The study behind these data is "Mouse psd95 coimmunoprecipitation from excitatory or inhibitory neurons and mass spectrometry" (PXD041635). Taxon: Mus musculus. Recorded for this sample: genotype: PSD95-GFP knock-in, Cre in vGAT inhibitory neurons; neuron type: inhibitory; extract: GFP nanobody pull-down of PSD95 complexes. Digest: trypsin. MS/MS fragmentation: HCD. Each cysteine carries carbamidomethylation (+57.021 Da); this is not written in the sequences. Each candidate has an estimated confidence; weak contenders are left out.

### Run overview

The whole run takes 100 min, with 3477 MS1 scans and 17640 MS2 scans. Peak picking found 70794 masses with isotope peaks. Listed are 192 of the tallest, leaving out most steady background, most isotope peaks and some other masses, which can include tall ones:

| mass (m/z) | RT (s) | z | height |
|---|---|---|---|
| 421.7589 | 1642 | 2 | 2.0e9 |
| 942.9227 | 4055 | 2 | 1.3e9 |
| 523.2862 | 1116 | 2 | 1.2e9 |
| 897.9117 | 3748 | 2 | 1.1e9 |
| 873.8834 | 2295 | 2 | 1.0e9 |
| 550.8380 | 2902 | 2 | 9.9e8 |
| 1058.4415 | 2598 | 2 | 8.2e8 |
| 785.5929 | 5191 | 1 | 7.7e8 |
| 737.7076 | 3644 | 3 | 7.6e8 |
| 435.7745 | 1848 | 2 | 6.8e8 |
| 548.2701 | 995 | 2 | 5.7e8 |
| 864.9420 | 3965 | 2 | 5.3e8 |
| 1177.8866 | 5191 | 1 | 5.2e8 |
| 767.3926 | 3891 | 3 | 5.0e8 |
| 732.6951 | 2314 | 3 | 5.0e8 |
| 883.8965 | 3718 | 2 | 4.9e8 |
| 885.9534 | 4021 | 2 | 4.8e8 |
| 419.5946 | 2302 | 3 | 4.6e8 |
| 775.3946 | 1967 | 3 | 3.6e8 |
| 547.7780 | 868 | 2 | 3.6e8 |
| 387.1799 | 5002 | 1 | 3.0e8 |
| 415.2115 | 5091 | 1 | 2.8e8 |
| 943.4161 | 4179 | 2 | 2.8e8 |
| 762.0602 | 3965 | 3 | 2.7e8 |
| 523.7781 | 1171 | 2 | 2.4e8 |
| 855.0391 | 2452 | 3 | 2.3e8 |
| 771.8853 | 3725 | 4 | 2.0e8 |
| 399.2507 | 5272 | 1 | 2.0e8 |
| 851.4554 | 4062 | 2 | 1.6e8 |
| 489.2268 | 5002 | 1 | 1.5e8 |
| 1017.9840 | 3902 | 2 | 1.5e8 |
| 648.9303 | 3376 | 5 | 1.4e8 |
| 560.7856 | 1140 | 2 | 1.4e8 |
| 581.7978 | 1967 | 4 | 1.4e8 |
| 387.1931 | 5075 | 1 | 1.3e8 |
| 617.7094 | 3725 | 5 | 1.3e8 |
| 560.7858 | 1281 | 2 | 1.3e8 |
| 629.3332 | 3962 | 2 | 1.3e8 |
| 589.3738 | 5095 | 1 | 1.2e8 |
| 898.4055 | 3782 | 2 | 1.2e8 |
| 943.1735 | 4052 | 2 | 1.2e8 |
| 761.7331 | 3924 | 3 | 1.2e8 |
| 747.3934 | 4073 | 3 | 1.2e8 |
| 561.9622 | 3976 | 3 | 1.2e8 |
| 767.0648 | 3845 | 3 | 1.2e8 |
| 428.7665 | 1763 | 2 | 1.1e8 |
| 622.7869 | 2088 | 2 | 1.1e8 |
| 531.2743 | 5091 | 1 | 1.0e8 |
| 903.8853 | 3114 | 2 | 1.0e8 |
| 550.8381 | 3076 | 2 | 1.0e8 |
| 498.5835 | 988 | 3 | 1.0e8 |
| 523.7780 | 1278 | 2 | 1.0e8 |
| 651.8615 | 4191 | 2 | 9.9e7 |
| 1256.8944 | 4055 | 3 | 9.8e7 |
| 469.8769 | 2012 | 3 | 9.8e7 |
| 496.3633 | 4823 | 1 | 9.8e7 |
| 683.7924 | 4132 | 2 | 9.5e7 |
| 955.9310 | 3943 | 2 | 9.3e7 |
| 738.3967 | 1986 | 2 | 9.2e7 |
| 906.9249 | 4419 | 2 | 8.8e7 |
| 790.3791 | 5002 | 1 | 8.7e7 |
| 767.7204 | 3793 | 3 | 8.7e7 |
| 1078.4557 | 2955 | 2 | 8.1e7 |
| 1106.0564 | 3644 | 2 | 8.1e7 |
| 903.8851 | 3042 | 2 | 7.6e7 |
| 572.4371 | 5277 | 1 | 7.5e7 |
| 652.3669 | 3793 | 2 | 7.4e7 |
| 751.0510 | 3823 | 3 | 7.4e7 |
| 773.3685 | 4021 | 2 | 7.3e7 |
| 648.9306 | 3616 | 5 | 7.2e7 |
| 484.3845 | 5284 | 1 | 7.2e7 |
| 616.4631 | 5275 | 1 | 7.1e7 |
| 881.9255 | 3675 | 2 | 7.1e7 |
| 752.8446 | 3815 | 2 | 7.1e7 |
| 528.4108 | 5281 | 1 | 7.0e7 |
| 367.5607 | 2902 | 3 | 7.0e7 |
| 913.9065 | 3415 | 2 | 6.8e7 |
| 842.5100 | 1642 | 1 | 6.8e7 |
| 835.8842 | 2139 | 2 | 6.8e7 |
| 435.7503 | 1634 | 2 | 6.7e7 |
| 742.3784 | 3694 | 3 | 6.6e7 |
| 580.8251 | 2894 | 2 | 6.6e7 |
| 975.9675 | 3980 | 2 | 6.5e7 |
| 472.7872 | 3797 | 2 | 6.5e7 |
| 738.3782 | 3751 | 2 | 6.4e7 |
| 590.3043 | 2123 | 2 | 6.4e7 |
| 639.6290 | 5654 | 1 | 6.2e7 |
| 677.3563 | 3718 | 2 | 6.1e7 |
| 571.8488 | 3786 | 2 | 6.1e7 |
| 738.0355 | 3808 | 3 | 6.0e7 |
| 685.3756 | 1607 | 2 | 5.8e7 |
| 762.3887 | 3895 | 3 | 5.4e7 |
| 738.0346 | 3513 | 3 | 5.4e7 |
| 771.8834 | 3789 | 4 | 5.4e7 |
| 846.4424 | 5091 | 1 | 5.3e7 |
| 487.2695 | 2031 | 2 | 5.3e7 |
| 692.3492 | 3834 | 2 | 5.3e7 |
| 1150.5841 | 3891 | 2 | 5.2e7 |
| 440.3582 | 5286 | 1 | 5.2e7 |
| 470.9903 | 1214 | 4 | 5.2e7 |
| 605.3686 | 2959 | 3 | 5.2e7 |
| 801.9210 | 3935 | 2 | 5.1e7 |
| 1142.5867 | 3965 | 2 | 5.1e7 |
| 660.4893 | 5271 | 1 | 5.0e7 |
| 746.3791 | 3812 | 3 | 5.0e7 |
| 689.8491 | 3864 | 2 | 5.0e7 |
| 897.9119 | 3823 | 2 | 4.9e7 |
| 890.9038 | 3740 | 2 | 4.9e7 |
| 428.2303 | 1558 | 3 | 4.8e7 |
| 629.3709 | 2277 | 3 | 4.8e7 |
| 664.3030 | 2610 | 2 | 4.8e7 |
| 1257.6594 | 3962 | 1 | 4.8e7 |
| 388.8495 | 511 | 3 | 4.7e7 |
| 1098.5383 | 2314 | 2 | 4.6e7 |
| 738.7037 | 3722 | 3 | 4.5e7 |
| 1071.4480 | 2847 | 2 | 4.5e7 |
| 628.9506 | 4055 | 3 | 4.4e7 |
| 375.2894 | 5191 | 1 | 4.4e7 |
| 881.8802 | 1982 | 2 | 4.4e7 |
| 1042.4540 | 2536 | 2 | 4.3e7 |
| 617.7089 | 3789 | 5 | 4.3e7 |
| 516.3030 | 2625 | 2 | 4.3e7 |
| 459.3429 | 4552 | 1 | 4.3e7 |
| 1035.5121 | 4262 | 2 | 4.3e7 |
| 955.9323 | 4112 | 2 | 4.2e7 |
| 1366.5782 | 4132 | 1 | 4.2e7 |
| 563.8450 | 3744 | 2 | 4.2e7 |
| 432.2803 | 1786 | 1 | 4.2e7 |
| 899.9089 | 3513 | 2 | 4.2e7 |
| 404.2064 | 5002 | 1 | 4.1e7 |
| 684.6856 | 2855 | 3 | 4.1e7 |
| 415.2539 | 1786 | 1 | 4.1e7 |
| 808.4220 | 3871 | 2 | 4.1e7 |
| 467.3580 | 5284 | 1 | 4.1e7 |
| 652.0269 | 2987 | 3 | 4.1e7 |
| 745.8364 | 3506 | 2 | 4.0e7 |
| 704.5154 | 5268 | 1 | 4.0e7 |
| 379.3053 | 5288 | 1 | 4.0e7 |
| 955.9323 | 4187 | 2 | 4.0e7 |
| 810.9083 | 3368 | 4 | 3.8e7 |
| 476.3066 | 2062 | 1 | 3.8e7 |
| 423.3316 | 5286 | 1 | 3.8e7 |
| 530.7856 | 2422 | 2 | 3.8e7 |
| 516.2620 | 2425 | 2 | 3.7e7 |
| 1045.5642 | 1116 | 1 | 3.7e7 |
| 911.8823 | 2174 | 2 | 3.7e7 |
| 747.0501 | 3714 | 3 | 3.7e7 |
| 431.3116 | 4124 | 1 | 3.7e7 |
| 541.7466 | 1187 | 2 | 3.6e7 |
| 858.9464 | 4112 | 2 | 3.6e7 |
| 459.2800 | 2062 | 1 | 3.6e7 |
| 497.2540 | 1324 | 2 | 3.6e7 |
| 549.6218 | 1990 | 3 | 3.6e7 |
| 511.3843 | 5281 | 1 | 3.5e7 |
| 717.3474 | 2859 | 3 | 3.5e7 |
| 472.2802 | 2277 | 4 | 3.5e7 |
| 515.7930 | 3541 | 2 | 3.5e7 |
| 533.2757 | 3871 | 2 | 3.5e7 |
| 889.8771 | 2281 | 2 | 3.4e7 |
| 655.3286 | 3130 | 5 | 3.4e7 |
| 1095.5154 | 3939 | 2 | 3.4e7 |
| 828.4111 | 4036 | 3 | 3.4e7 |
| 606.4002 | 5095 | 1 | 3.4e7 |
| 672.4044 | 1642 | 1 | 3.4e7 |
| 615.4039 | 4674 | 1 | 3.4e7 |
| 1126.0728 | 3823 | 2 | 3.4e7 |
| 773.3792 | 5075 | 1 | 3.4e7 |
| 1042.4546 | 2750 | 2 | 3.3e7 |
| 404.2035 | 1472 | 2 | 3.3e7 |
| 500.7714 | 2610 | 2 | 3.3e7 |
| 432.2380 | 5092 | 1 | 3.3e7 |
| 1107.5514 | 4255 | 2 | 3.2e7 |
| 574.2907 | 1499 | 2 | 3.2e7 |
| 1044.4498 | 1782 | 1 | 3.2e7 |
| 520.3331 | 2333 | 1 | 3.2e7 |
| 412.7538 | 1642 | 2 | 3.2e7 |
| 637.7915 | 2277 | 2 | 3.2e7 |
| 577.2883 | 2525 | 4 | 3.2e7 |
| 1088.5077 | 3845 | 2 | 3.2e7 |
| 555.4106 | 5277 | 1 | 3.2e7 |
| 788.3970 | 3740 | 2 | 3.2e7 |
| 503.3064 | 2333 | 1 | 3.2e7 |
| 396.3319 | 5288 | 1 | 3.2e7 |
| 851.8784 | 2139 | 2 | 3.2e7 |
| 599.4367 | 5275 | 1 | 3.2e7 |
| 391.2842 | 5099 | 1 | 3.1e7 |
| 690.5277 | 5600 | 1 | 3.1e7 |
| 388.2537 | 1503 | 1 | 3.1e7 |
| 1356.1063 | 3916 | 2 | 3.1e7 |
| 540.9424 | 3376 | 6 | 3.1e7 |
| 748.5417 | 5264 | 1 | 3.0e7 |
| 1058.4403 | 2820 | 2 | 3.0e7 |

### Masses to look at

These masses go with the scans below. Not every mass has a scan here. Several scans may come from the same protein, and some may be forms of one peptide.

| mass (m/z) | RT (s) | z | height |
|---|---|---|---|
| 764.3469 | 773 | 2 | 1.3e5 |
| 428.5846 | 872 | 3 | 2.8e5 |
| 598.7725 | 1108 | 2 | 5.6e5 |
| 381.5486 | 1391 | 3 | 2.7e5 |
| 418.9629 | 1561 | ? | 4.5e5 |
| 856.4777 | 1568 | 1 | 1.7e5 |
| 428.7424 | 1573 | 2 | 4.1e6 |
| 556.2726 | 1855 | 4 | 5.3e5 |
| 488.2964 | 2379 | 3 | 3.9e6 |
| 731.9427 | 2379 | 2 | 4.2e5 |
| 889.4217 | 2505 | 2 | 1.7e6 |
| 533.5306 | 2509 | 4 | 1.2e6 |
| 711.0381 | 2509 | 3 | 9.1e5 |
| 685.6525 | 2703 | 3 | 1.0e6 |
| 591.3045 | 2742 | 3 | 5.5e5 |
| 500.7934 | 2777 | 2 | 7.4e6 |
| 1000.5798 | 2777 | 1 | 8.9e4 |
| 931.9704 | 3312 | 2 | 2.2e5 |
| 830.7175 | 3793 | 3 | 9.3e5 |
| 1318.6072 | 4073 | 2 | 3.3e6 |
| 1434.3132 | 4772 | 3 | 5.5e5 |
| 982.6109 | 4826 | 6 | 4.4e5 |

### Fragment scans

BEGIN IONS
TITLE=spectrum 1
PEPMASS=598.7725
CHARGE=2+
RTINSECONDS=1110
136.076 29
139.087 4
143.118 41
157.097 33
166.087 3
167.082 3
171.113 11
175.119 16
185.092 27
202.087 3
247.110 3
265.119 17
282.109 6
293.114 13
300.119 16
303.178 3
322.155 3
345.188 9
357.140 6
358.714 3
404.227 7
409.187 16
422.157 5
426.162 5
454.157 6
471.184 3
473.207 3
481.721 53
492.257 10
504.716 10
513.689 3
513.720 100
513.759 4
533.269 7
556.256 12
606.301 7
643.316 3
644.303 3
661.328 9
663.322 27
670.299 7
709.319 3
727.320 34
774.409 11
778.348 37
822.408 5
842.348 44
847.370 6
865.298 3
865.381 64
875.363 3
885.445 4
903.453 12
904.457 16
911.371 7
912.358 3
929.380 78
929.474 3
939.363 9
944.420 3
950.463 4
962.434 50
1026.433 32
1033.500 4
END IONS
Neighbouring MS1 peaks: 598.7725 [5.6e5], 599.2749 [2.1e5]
Candidate sequences: {"AVPSDGNFSM(+15.99)R": "high"}
Source protein: Aromatic-L-amino-acid decarboxylase (Ddc, O88533)
Annotated peaks:
a2	143.118
int. PS-CO	157.097
int. PS-H2O	167.082
b2	171.113
y1	175.119
int. PS	185.092
int. PSD-H2O	282.109
int. PSD	300.119
y2	322.155
y3-CH4SO	345.188
int. PSDG	357.140
y3	409.187
int. PSDGN	471.184
y9-CH4SO 2+	481.721
y4-CH4SO	492.257
y9-H2O 2+	504.716
y9 2+	513.720
y4	556.256
y5-CH4SO	606.301
y6-CH4SO	663.322
y5	670.299
y6	727.320
y7-CH4SO	778.348
y7	842.348
y8-CH4SO	865.381
y8-H2O	911.371
y8-NH3	912.358
y8	929.380
y9-CH4SO	962.434
y9	1026.433

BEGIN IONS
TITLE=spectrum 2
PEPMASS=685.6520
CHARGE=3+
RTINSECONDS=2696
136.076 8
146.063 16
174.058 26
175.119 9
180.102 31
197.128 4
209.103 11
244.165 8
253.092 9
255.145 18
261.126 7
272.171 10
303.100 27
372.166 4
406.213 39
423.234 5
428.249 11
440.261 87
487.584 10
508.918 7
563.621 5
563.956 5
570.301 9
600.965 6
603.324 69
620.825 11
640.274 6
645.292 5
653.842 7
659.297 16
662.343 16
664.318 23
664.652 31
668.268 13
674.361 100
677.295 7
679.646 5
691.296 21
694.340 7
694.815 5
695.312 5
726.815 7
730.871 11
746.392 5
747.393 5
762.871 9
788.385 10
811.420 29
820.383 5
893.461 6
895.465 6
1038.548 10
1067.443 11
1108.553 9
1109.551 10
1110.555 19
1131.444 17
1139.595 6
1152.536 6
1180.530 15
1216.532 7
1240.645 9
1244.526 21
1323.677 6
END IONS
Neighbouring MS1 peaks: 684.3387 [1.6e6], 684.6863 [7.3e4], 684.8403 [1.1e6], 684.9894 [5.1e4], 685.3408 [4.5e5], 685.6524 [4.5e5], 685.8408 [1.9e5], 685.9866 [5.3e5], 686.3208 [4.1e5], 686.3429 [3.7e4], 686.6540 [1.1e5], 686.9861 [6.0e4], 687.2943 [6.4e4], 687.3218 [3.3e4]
Candidate sequences: {"(+42.01)-MELDHM(+15.99)TTGGLHAYPAPR": "high"}
Source protein: Activity-regulated cytoskeleton-associated protein (Arc, Q9WV31)
Annotated peaks:
Imm-Y	136.076
a1	146.063
b1	174.058
y1	175.119
int. HA	209.103
int. DH	253.092
y2-NH3	255.145
y2	272.171
b2	303.100
int. HAY	372.166
y7 2+	406.213
y4-NH3	423.234
y4	440.261
y11 2+	570.301
y5	603.324
y12 2+	620.825
a5	640.274
y13-CH4SO 2+	662.343
precursor-CH4SO 3+	664.318
precursor-CH4SO 3+ isotope	664.652
b5	668.268
y6	674.361
precursor-H2O 3+	679.646
b12 2+	691.296
y13 2+	694.340
b13 2+	726.815
y14-CH4SO 2+	730.871
y14 2+	762.871
y15-CH4SO 2+	788.385
y7	811.420
y15 2+	820.383
y10	1038.548
b10-CH4SO	1067.443
b10	1131.444
y11	1139.595
b11-CH4SO	1180.530
a11	1216.532
y12	1240.645
b11	1244.526
y13-CH4SO	1323.677

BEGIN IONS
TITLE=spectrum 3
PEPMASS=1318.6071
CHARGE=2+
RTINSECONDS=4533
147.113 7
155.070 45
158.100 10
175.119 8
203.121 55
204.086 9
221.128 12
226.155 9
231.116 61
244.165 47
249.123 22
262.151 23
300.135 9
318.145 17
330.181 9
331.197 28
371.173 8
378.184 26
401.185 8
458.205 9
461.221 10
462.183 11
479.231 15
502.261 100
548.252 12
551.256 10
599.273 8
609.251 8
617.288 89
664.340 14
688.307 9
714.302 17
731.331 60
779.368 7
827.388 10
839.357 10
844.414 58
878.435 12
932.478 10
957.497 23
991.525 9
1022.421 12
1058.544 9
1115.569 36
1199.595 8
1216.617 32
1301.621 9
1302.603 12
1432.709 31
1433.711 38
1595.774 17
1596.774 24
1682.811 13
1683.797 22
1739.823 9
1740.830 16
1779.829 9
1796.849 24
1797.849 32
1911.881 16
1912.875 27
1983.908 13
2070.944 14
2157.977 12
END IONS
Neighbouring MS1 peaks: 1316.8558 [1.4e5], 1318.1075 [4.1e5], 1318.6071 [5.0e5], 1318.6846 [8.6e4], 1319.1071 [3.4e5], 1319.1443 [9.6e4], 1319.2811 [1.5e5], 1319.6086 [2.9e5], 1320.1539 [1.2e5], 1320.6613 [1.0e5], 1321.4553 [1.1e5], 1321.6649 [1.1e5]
Candidate sequences: not identified

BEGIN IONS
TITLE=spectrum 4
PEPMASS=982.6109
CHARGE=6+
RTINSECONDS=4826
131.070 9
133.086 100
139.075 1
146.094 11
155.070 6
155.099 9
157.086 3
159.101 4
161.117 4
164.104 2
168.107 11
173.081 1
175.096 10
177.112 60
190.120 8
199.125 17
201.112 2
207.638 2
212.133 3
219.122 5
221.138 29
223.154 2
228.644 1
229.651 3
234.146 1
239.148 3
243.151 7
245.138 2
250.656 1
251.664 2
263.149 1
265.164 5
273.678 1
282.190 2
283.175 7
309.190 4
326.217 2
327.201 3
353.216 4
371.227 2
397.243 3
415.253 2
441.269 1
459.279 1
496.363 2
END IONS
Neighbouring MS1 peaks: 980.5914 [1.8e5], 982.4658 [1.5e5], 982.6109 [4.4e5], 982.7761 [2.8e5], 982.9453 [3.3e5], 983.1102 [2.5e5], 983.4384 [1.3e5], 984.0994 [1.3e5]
Candidate sequences: no reliable match

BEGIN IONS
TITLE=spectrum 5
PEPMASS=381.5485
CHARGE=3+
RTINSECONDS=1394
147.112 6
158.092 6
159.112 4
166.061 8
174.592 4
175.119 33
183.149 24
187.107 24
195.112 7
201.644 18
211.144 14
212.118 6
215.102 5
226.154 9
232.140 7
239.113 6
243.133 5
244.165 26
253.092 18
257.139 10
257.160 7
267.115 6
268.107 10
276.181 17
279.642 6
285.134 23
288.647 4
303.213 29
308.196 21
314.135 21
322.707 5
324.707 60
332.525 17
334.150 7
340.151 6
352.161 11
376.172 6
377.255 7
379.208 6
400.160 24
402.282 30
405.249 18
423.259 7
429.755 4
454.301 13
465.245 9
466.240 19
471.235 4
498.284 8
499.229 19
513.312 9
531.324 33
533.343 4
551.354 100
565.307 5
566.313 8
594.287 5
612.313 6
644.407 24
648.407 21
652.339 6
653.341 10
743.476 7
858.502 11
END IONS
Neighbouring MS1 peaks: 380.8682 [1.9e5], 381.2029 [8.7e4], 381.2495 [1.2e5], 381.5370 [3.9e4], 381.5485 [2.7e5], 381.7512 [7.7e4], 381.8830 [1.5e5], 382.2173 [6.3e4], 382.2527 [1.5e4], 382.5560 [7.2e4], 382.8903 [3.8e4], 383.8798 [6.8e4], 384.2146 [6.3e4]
Candidate sequences: {"FHDVLEVKR": "high"}
Source protein: Inward rectifier potassium channel 16 (Kcnj16, Q9Z307)
Annotated peaks:
y1-NH3	158.092
y1	175.119
y3 2+	201.644
a2	257.139
y4-H2O 2+	257.160
b2	285.134
y2	303.213
y5 2+	322.707
y8 3+	332.525
int. HDV	352.161
b3	400.160
y3	402.282
y7 2+	429.755
int. HDVL	465.245
a4	471.235
y8 2+	498.284
b4	499.229
y4-H2O	513.312
y4	531.324
b5	612.313
y5	644.407
y6	743.476
y7	858.502

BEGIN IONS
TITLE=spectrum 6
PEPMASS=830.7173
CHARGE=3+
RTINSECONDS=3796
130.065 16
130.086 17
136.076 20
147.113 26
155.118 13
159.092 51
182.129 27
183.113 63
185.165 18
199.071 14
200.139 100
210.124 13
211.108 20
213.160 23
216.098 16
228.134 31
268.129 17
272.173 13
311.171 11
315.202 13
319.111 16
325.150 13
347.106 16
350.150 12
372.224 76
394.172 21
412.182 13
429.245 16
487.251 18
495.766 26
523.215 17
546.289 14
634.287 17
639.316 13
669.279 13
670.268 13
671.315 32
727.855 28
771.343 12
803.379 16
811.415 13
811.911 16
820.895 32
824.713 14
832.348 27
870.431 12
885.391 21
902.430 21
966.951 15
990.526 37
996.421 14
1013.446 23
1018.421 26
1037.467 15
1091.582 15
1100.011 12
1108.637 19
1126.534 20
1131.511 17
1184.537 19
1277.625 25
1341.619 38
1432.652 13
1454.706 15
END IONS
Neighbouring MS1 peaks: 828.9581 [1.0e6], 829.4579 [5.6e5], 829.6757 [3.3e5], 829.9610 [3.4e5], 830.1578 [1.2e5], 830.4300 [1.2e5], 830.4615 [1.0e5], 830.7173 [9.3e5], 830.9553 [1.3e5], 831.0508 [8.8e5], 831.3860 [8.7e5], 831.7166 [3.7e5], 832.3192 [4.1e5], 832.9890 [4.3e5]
Candidate sequences: {"QVGGSEEYWLSQIQNHM(+15.99)N(+0.98)GPAK": "high"}
Source protein: Activity-regulated cytoskeleton-associated protein (Arc, Q9WV31)
Annotated peaks:
y1-NH3	130.086
Imm-Y	136.076
y1	147.113
Imm-W	159.092
a2	200.139
b2-H2O	210.124
b2-NH3	211.108
int. SQ	216.098
b2	228.134
b3-NH3	268.129
y3	315.202
b4-NH3	325.150
int. YW	350.150
y4	372.224
b5-NH3	412.182
y5	487.251
y6	634.287
y12-CH4SO 2+	639.316
b7-H2O	669.279
b7-NH3	670.268
y12 2+	671.315
y13 2+	727.855
y7	771.343
y14 2+	820.895
precursor-H2O 3+	824.713
b8-H2O	832.348
y15-CH4SO 2+	870.431
y8	885.391
y15 2+	902.430
y16 2+	966.951
y9-NH3	996.421
y9	1013.446
b9-H2O	1018.421
y10	1126.534
b10-H2O	1131.511
y12-CH4SO	1277.625
y12	1341.619
y13	1454.706

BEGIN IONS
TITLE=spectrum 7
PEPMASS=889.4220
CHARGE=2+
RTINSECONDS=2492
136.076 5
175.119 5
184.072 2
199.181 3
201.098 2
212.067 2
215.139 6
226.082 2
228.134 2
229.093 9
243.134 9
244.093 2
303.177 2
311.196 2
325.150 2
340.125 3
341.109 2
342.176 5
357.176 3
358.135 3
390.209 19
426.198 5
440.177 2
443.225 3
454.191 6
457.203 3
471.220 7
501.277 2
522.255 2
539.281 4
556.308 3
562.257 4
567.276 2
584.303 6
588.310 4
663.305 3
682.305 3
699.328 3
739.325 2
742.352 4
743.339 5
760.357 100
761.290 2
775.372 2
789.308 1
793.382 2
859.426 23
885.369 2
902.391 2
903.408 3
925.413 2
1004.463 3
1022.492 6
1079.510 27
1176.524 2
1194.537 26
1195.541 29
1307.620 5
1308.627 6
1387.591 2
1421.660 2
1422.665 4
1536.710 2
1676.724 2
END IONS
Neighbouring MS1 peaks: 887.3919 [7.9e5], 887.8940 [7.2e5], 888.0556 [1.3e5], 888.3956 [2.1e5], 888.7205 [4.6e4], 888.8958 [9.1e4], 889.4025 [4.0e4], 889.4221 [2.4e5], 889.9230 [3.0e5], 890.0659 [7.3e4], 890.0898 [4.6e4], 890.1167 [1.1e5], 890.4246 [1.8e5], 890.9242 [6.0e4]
Candidate sequences: {"LENNLDGYVPTGDSQR": "high"}
Source protein: Activity-regulated cytoskeleton-associated protein (Arc, Q9WV31)
Annotated peaks:
Imm-Y	136.076
y1	175.119
int. NN-CO	201.098
a2	215.139
int. EN-H2O	226.082
int. NL	228.134
int. NN	229.093
b2	243.134
int. EN	244.093
y2	303.177
int. ENN-H2O	340.125
int. NNL	342.176
b3	357.176
int. ENN	358.135
y3	390.209
a4	443.225
b4-NH3	454.191
int. NNLD	457.203
b4	471.220
a5	556.308
y5	562.257
b5-NH3	567.276
b5	584.303
y6	663.305
b6-NH3	682.305
b6	699.328
b7-NH3	739.325
y7-H2O	742.352
y7	760.357
y8	859.426
b8-NH3	902.391
y9	1022.492
y10	1079.510
y11-H2O	1176.524
y11	1194.537
y11 isotope	1195.541
y12	1307.620
y12 isotope	1308.627
y13	1421.660
y13 isotope	1422.665

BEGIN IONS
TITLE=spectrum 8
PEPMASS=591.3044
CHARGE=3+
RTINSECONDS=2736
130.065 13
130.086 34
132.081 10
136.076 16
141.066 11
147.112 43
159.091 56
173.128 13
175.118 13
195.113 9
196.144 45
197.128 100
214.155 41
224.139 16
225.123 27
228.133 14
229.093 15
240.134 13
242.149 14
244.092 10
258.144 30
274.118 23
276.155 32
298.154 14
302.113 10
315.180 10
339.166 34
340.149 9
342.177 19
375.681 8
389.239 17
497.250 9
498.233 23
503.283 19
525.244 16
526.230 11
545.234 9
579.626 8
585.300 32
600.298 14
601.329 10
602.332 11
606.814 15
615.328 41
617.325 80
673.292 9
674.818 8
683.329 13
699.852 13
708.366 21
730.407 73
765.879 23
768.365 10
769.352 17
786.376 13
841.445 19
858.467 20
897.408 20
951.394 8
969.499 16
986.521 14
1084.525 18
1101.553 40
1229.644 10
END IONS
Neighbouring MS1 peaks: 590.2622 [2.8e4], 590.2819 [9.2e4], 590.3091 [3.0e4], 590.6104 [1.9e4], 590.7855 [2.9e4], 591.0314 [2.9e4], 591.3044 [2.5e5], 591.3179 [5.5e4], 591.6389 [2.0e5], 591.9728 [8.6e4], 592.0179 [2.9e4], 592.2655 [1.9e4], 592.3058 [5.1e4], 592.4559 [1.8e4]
Candidate sequences: {"QLDWKDQQLNNLEK": "high"}
Source protein: Inward rectifier potassium channel 16 (Kcnj16, Q9Z307)
Annotated peaks:
y1-NH3	130.086
y1	147.112
Imm-W	159.091
a2	214.155
b2-H2O	224.139
b2-NH3	225.123
int. LN	228.133
int. NN	229.093
b2	242.149
int. DQ	244.092
y2-H2O	258.144
int. DW-CO	274.118
y2	276.155
int. DW	302.113
int. WK	315.180
b3-H2O	339.166
b3-NH3	340.149
int. LNN	342.177
y3	389.239
y4	503.283
b4-H2O	525.244
b4-NH3	526.230
int. DWKD	545.234
precursor-H2O 3+	585.300
y5-NH3	600.298
y10-NH3 2+	606.814
y10 2+	615.328
y5	617.325
b11-H2O 2+	683.329
y11-NH3 2+	699.852
y11 2+	708.366
y6	730.407
y12 2+	765.879
b6-H2O	768.365
b6-NH3	769.352
b6	786.376
y7-NH3	841.445
y7	858.467
b7-NH3	897.408
y8-NH3	969.499
y8	986.521
y9-NH3	1084.525
y9	1101.553
y10	1229.644

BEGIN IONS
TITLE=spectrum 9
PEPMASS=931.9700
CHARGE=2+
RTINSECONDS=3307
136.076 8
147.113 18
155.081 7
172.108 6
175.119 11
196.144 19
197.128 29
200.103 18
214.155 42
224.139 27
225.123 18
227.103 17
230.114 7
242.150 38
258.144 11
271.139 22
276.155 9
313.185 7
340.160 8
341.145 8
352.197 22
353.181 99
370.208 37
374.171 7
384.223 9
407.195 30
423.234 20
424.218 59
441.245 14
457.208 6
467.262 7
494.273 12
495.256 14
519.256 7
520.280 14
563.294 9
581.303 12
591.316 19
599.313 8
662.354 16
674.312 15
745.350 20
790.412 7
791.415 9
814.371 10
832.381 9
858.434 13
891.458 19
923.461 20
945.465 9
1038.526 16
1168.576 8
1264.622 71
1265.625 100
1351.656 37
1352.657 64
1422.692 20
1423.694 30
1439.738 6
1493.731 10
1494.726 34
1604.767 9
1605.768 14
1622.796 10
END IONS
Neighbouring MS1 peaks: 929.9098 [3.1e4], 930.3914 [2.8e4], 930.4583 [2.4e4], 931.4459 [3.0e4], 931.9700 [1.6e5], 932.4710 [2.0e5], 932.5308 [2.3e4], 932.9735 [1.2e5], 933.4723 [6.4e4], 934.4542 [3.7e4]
Candidate sequences: {"QLQAASPEFTQAAIMEK": "high"}
Source protein: Aromatic-L-amino-acid decarboxylase (Ddc, O88533)
Annotated peaks:
y1	147.113
int. QA-CO	172.108
int. QA	200.103
a2	214.155
b2-H2O	224.139
b2-NH3	225.123
int. PE	227.103
int. TQ	230.114
b2	242.150
y2-H2O	258.144
int. QAA	271.139
y2	276.155
int. LQA	313.185
b3-H2O	352.197
b3-NH3	353.181
b3	370.208
int. PEF	374.171
int. LQAA	384.223
y3	407.195
b4-H2O	423.234
b4-NH3	424.218
b4	441.245
b5-H2O	494.273
b5-NH3	495.256
y4	520.280
b6-H2O	581.303
y5	591.316
b6	599.313
y6	662.354
int. PEFTQA	674.312
y7	790.412
y8	891.458
precursor-NH3 2+	923.461
y9	1038.526
y11	1264.622
y11 isotope	1265.625
y12	1351.656
y13	1422.692
y13 isotope	1423.694
y14	1493.731
y15-NH3	1604.767
y15-NH3 isotope	1605.768

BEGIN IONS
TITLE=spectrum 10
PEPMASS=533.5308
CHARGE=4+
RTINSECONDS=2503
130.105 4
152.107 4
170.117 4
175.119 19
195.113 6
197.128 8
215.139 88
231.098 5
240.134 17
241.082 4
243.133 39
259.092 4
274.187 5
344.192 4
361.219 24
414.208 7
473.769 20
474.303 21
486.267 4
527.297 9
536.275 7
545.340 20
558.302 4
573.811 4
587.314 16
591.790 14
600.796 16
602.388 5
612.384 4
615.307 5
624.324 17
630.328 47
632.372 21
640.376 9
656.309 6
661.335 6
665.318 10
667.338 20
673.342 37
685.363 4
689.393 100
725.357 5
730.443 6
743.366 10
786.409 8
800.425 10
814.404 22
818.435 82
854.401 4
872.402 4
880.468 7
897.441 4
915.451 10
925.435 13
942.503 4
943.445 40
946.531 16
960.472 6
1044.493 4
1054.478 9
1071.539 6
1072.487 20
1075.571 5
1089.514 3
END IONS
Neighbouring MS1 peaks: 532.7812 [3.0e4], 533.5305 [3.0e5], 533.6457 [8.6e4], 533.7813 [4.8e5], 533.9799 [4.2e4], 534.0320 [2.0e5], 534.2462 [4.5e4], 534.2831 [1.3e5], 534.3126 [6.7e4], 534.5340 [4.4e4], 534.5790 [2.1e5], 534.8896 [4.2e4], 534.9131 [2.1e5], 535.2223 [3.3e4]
Candidate sequences: {"LEESLREQAEKEGSALSVR": "high"}
Source protein: ATP-sensitive inward rectifier potassium channel 10 (Kcnj10, Q9JM63)
Annotated peaks:
y1	175.119
a2	215.139
int. EE-CO	231.098
int. EE-H2O	241.082
b2	243.133
int. EE	259.092
y2	274.187
y3-NH3	344.192
y3	361.219
int. REQ	414.208
y9 2+	473.769
y4	474.303
int. ESLR	486.267
int. LREQ	527.297
y5	545.340
y15 3+	558.302
y11 2+	573.811
y16 3+	587.314
y17 3+	630.328
y6	632.372
y18 3+	673.342
y7	689.393
y8-H2O	800.425
y8	818.435
y16 2+	880.468
y9	946.531
y10	1075.571

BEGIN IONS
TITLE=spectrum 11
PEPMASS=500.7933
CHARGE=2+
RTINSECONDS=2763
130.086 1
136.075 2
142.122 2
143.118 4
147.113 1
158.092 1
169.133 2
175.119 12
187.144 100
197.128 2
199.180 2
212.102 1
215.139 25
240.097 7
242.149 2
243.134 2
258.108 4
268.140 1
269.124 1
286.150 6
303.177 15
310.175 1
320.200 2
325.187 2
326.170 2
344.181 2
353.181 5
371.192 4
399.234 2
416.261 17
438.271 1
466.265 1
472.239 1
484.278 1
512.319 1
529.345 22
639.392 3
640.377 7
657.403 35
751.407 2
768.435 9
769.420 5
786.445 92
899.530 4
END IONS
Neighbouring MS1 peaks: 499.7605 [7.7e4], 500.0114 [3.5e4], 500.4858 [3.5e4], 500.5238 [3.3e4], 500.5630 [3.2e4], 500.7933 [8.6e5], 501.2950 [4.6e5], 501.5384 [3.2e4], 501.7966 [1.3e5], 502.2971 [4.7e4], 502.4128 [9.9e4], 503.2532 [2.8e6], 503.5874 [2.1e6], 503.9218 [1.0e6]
Candidate sequences: {"TLEQLIQR": "high"}
Source protein: Activity-regulated cytoskeleton-associated protein (Arc, Q9WV31)
Annotated peaks:
y1-NH3	158.092
y1	175.119
a2	187.144
b2-H2O	197.128
b2	215.139
int. EQ-H2O	240.097
int. QL	242.149
int. LE	243.134
int. EQ	258.108
y2-NH3	286.150
y2	303.177
b3-H2O	326.170
b3	344.181
int. LEQ-H2O	353.181
int. LEQ	371.192
y3-NH3	399.234
y3	416.261
b4	472.239
int. LEQL	484.278
y4-NH3	512.319
y4	529.345
y5-NH3	640.377
y5	657.403
y6-H2O	768.435
y6-NH3	769.420
y6	786.445
y7	899.530

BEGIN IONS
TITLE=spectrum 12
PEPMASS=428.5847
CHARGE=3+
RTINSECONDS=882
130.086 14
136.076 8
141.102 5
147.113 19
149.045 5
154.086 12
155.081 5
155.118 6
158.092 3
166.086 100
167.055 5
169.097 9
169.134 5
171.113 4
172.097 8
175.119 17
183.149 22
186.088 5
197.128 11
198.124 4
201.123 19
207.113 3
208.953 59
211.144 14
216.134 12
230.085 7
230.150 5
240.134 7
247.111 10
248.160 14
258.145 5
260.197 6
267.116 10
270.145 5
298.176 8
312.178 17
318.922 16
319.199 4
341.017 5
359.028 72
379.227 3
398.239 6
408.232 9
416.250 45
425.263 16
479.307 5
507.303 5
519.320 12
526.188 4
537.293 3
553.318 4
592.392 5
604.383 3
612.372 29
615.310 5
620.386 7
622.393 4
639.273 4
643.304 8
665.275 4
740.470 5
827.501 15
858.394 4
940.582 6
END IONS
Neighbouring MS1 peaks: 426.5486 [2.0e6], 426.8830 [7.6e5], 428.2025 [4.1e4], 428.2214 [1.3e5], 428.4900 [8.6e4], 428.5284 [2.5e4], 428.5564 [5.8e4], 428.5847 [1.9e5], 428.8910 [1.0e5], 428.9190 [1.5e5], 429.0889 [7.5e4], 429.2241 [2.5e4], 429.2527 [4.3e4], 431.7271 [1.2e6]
Candidate sequences: {"VM(+15.99)PLSKPVPATK": "high"}
Source protein: Kinesin-like protein KIF1A (Kif1a, P33173)
Annotated peaks:
y1-NH3	130.086
y1	147.113
y2-H2O	230.150
b2	247.111
y2	248.160
int. PAT	270.145
y6-NH3 2+	298.176
y3	319.199
y4-H2O	398.239
y4	416.250
y10 2+	519.320
y6	612.372
int. PLSKPV	622.393
y7	740.470
y8	827.501
y9	940.582
Another precursor seems to contribute: DLREESQLHR, charge 3, m/z 428.22; its peaks: y1 175.119, y2 312.178, y3 425.263, y4 553.318, b5 643.304, b7 858.394

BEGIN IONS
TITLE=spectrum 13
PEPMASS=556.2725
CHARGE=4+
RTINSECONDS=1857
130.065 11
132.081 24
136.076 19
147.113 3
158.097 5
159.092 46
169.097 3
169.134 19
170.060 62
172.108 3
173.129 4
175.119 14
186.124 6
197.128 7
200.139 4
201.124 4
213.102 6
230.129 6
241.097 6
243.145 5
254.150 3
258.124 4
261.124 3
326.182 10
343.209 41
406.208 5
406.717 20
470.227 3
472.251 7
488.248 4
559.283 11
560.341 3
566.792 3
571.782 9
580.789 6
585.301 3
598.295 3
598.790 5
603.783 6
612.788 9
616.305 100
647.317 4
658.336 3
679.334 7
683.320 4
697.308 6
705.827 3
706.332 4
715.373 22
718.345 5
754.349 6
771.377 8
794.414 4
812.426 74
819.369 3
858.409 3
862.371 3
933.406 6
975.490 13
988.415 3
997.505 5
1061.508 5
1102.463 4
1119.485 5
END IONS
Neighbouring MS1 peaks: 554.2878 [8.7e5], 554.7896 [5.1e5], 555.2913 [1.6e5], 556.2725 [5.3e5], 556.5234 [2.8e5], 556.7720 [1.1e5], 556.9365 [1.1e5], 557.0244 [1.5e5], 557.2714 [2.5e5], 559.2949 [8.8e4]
Candidate sequences: {"WADRLESM(+15.99)GGKYPVGSEPAR": "high"}
Source protein: Activity-regulated cytoskeleton-associated protein (Arc, Q9WV31)
Annotated peaks:
Imm-Y	136.076
Imm-W	159.092
int. PA	169.097
int. PV-CO	169.134
y3 2+	172.108
y1	175.119
int. GK	186.124
int. PV	197.128
a2	230.129
int. GGK	243.145
int. PVG	254.150
b2	258.124
int. YP	261.124
y3-NH3	326.182
y3	343.209
int. GGKY	406.208
y8 2+	406.717
int. PVGSE	470.227
y4	472.251
y9 2+	488.248
y5	559.283
y6-H2O	598.295
y6	616.305
y19 3+	679.334
b19 3+	683.320
b12-NH3 2+	697.308
b12 2+	705.827
b12 2+ isotope	706.332
y7	715.373
b13 2+	754.349
b6	771.377
y8-H2O	794.414
y8	812.426
b7	858.409
y9	975.490
b8-NH3	988.415
b10-NH3	1102.463
b10	1119.485

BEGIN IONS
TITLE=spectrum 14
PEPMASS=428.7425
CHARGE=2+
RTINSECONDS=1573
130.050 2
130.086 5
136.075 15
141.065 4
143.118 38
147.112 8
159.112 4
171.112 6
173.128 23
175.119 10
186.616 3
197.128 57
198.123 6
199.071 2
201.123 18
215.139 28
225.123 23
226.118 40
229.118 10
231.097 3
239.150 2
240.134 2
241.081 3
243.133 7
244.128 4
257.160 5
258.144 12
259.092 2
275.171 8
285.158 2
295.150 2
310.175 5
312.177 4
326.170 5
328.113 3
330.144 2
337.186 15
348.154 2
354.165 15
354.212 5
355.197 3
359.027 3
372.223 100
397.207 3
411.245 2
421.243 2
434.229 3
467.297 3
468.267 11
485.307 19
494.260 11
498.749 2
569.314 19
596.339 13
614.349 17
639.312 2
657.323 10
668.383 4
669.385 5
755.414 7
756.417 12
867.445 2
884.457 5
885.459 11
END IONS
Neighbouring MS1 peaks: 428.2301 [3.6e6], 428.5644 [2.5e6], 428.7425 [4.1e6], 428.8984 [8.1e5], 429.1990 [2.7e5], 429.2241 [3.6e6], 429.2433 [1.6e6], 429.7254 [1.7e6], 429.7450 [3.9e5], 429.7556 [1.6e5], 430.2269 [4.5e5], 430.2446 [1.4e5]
Candidate sequences: {"ELELPQK": "high"}
Source protein: Activity-regulated cytoskeleton-associated protein (Arc, Q9WV31)
Annotated peaks:
y1-NH3	130.086
y1	147.112
a2	215.139
b2-H2O	225.123
b2	243.133
y2-H2O	257.160
y2-NH3	258.144
y2	275.171
b3-H2O	354.165
y3-H2O	354.212
y3-NH3	355.197
y3	372.223
y4-H2O	467.297
y4	485.307
y5-H2O	596.339
y5	614.349
Another precursor seems to contribute: GIVEESVTGVHR, charge 3, m/z 428.23; its peaks: b2 171.112, y1 175.119, y2 312.177, y3 411.245, y4 468.267, y5 569.314, y6 668.383, y7 755.414, y8 884.457

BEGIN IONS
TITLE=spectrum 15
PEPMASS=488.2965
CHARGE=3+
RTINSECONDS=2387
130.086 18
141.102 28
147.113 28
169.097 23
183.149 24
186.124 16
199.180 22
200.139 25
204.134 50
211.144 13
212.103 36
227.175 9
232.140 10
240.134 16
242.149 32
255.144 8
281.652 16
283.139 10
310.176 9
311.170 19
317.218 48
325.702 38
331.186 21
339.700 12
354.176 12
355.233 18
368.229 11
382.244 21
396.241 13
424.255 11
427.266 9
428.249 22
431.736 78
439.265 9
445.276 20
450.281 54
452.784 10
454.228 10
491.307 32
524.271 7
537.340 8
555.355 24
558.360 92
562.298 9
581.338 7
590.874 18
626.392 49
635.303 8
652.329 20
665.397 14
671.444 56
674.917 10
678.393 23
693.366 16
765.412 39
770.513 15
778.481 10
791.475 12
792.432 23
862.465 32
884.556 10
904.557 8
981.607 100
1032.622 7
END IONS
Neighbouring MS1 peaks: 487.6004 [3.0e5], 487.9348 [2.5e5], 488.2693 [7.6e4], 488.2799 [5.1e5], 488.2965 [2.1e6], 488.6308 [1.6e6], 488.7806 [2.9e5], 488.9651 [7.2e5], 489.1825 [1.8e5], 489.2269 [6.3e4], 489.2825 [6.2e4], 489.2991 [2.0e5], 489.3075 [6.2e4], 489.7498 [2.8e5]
Candidate sequences: {"GGPAAKPNVILQIGK": "high"}
Source protein: Activity-regulated cytoskeleton-associated protein (Arc, Q9WV31)
Annotated peaks:
y1-NH3	130.086
int. PA-CO	141.102
y1	147.113
int. PA	169.097
y2-H2O	186.124
int. IL-CO	199.180
int. AK	200.139
y2	204.134
b3	212.103
int. IL	227.175
int. PAA	240.134
int. LQ	242.149
a4	255.144
b7-NH3 2+	281.652
b4	283.139
int. PNV	311.170
y3	317.218
b5	354.176
int. ILQ	355.233
int. PAAK	368.229
int. PNVI	424.255
y4-H2O	427.266
y4-NH3	428.249
int. KPNV	439.265
y4	445.276
y13 3+	450.281
y9 2+	491.307
int. PNVIL	537.340
y10 2+	555.355
y5	558.360
b7-NH3	562.298
y11 2+	590.874
y12 2+	626.392
int. PNVILQ	665.397
y6	671.444
y13 2+	674.917
b8	693.366
y7	770.513
b9	792.432
y8	884.556
y9	981.607

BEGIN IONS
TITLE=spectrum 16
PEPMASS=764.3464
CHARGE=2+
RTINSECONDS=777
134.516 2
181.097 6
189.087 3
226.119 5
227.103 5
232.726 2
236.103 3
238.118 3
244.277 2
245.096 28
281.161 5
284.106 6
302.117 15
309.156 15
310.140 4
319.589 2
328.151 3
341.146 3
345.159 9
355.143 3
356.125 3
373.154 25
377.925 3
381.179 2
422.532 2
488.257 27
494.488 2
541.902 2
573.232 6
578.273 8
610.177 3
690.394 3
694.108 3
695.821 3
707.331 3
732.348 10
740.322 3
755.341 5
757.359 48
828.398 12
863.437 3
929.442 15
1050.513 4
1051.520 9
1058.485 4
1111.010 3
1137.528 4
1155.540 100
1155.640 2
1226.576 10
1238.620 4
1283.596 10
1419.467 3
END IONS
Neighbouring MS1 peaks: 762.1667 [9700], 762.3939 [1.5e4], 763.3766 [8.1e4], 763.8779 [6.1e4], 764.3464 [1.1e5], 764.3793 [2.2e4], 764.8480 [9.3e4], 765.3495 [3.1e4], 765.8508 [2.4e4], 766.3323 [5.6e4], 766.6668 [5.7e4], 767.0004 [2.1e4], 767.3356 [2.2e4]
Candidate sequences: {"M(+15.99)PGAPETAPGDGAGAGR": "high"}
Source protein: Rho-associated protein kinase (Rock2, F8VPK5)
Annotated peaks:
b2-CH4SO	181.097
int. PGA	226.119
int. PE	227.103
b3-CH4SO	238.118
b2	245.096
b3-H2O	284.106
b3	302.117
b4-CH4SO	309.156
int. PET-H2O	310.140
int. PET	328.151
int. APGD	341.146
a4	345.159
b4-H2O	355.143
b4	373.154
y6	488.257
y13 2+	578.273
b8-CH4SO	707.331
precursor-CH4SO 2+	732.348
precursor-H2O 2+	755.341
y9	757.359
y10	828.398
y11	929.442
y12	1058.485
y13-H2O	1137.528
y13	1155.540
y14	1226.576
y15	1283.596

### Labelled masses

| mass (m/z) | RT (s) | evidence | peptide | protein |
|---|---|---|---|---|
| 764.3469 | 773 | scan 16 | M(+15.99)PGAPETAPGDGAGAGR | Rock2 |
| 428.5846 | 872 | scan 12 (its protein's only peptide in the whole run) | VM(+15.99)PLSKPVPATK | Kif1a (rests on one peptide) |
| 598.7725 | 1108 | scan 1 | AVPSDGNFSM(+15.99)R | Ddc |
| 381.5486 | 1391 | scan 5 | FHDVLEVKR | Kcnj16 |
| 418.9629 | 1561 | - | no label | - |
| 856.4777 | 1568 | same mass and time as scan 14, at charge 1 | ELELPQK | Arc |
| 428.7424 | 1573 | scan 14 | ELELPQK | Arc |
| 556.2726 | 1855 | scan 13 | WADRLESM(+15.99)GGKYPVGSEPAR | Arc |
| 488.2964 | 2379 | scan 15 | GGPAAKPNVILQIGK | Arc |
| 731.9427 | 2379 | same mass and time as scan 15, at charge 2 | GGPAAKPNVILQIGK | Arc |
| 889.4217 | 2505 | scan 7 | LENNLDGYVPTGDSQR | Arc |
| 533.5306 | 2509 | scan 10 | LEESLREQAEKEGSALSVR | Kcnj10 |
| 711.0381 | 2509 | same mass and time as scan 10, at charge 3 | LEESLREQAEKEGSALSVR | Kcnj10 |
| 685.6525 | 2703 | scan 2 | (+42.01)-MELDHM(+15.99)TTGGLHAYPAPR | Arc |
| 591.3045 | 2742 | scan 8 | QLDWKDQQLNNLEK | Kcnj16 |
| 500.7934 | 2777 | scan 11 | TLEQLIQR | Arc |
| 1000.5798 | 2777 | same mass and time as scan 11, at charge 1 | TLEQLIQR | Arc |
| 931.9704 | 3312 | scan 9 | QLQAASPEFTQAAIMEK | Ddc |
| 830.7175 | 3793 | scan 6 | QVGGSEEYWLSQIQNHM(+15.99)N(+0.98)GPAK | Arc |
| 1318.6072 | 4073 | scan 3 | no label | - |
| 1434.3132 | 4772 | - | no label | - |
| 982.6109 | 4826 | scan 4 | no label | - |

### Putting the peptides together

- Scans 1 and 9: 2 peptides of Aromatic-L-amino-acid decarboxylase (Ddc, O88533). These scans cover residues 166-182 and 208-218 of its 480 residues.
- Scans 2, 6, 7, 11, 13, 14 and 15: 7 peptides of Activity-regulated cytoskeleton-associated protein (Arc, Q9WV31). These scans cover residues 1-33, 71-86, 126-145, 230-251, 287-293 and 344-351 of its 396 residues.
- Scans 5 and 8: 2 peptides of Inward rectifier potassium channel 16 (Kcnj16, Q9Z307). These scans cover residues 310-318 and 343-356 of its 419 residues.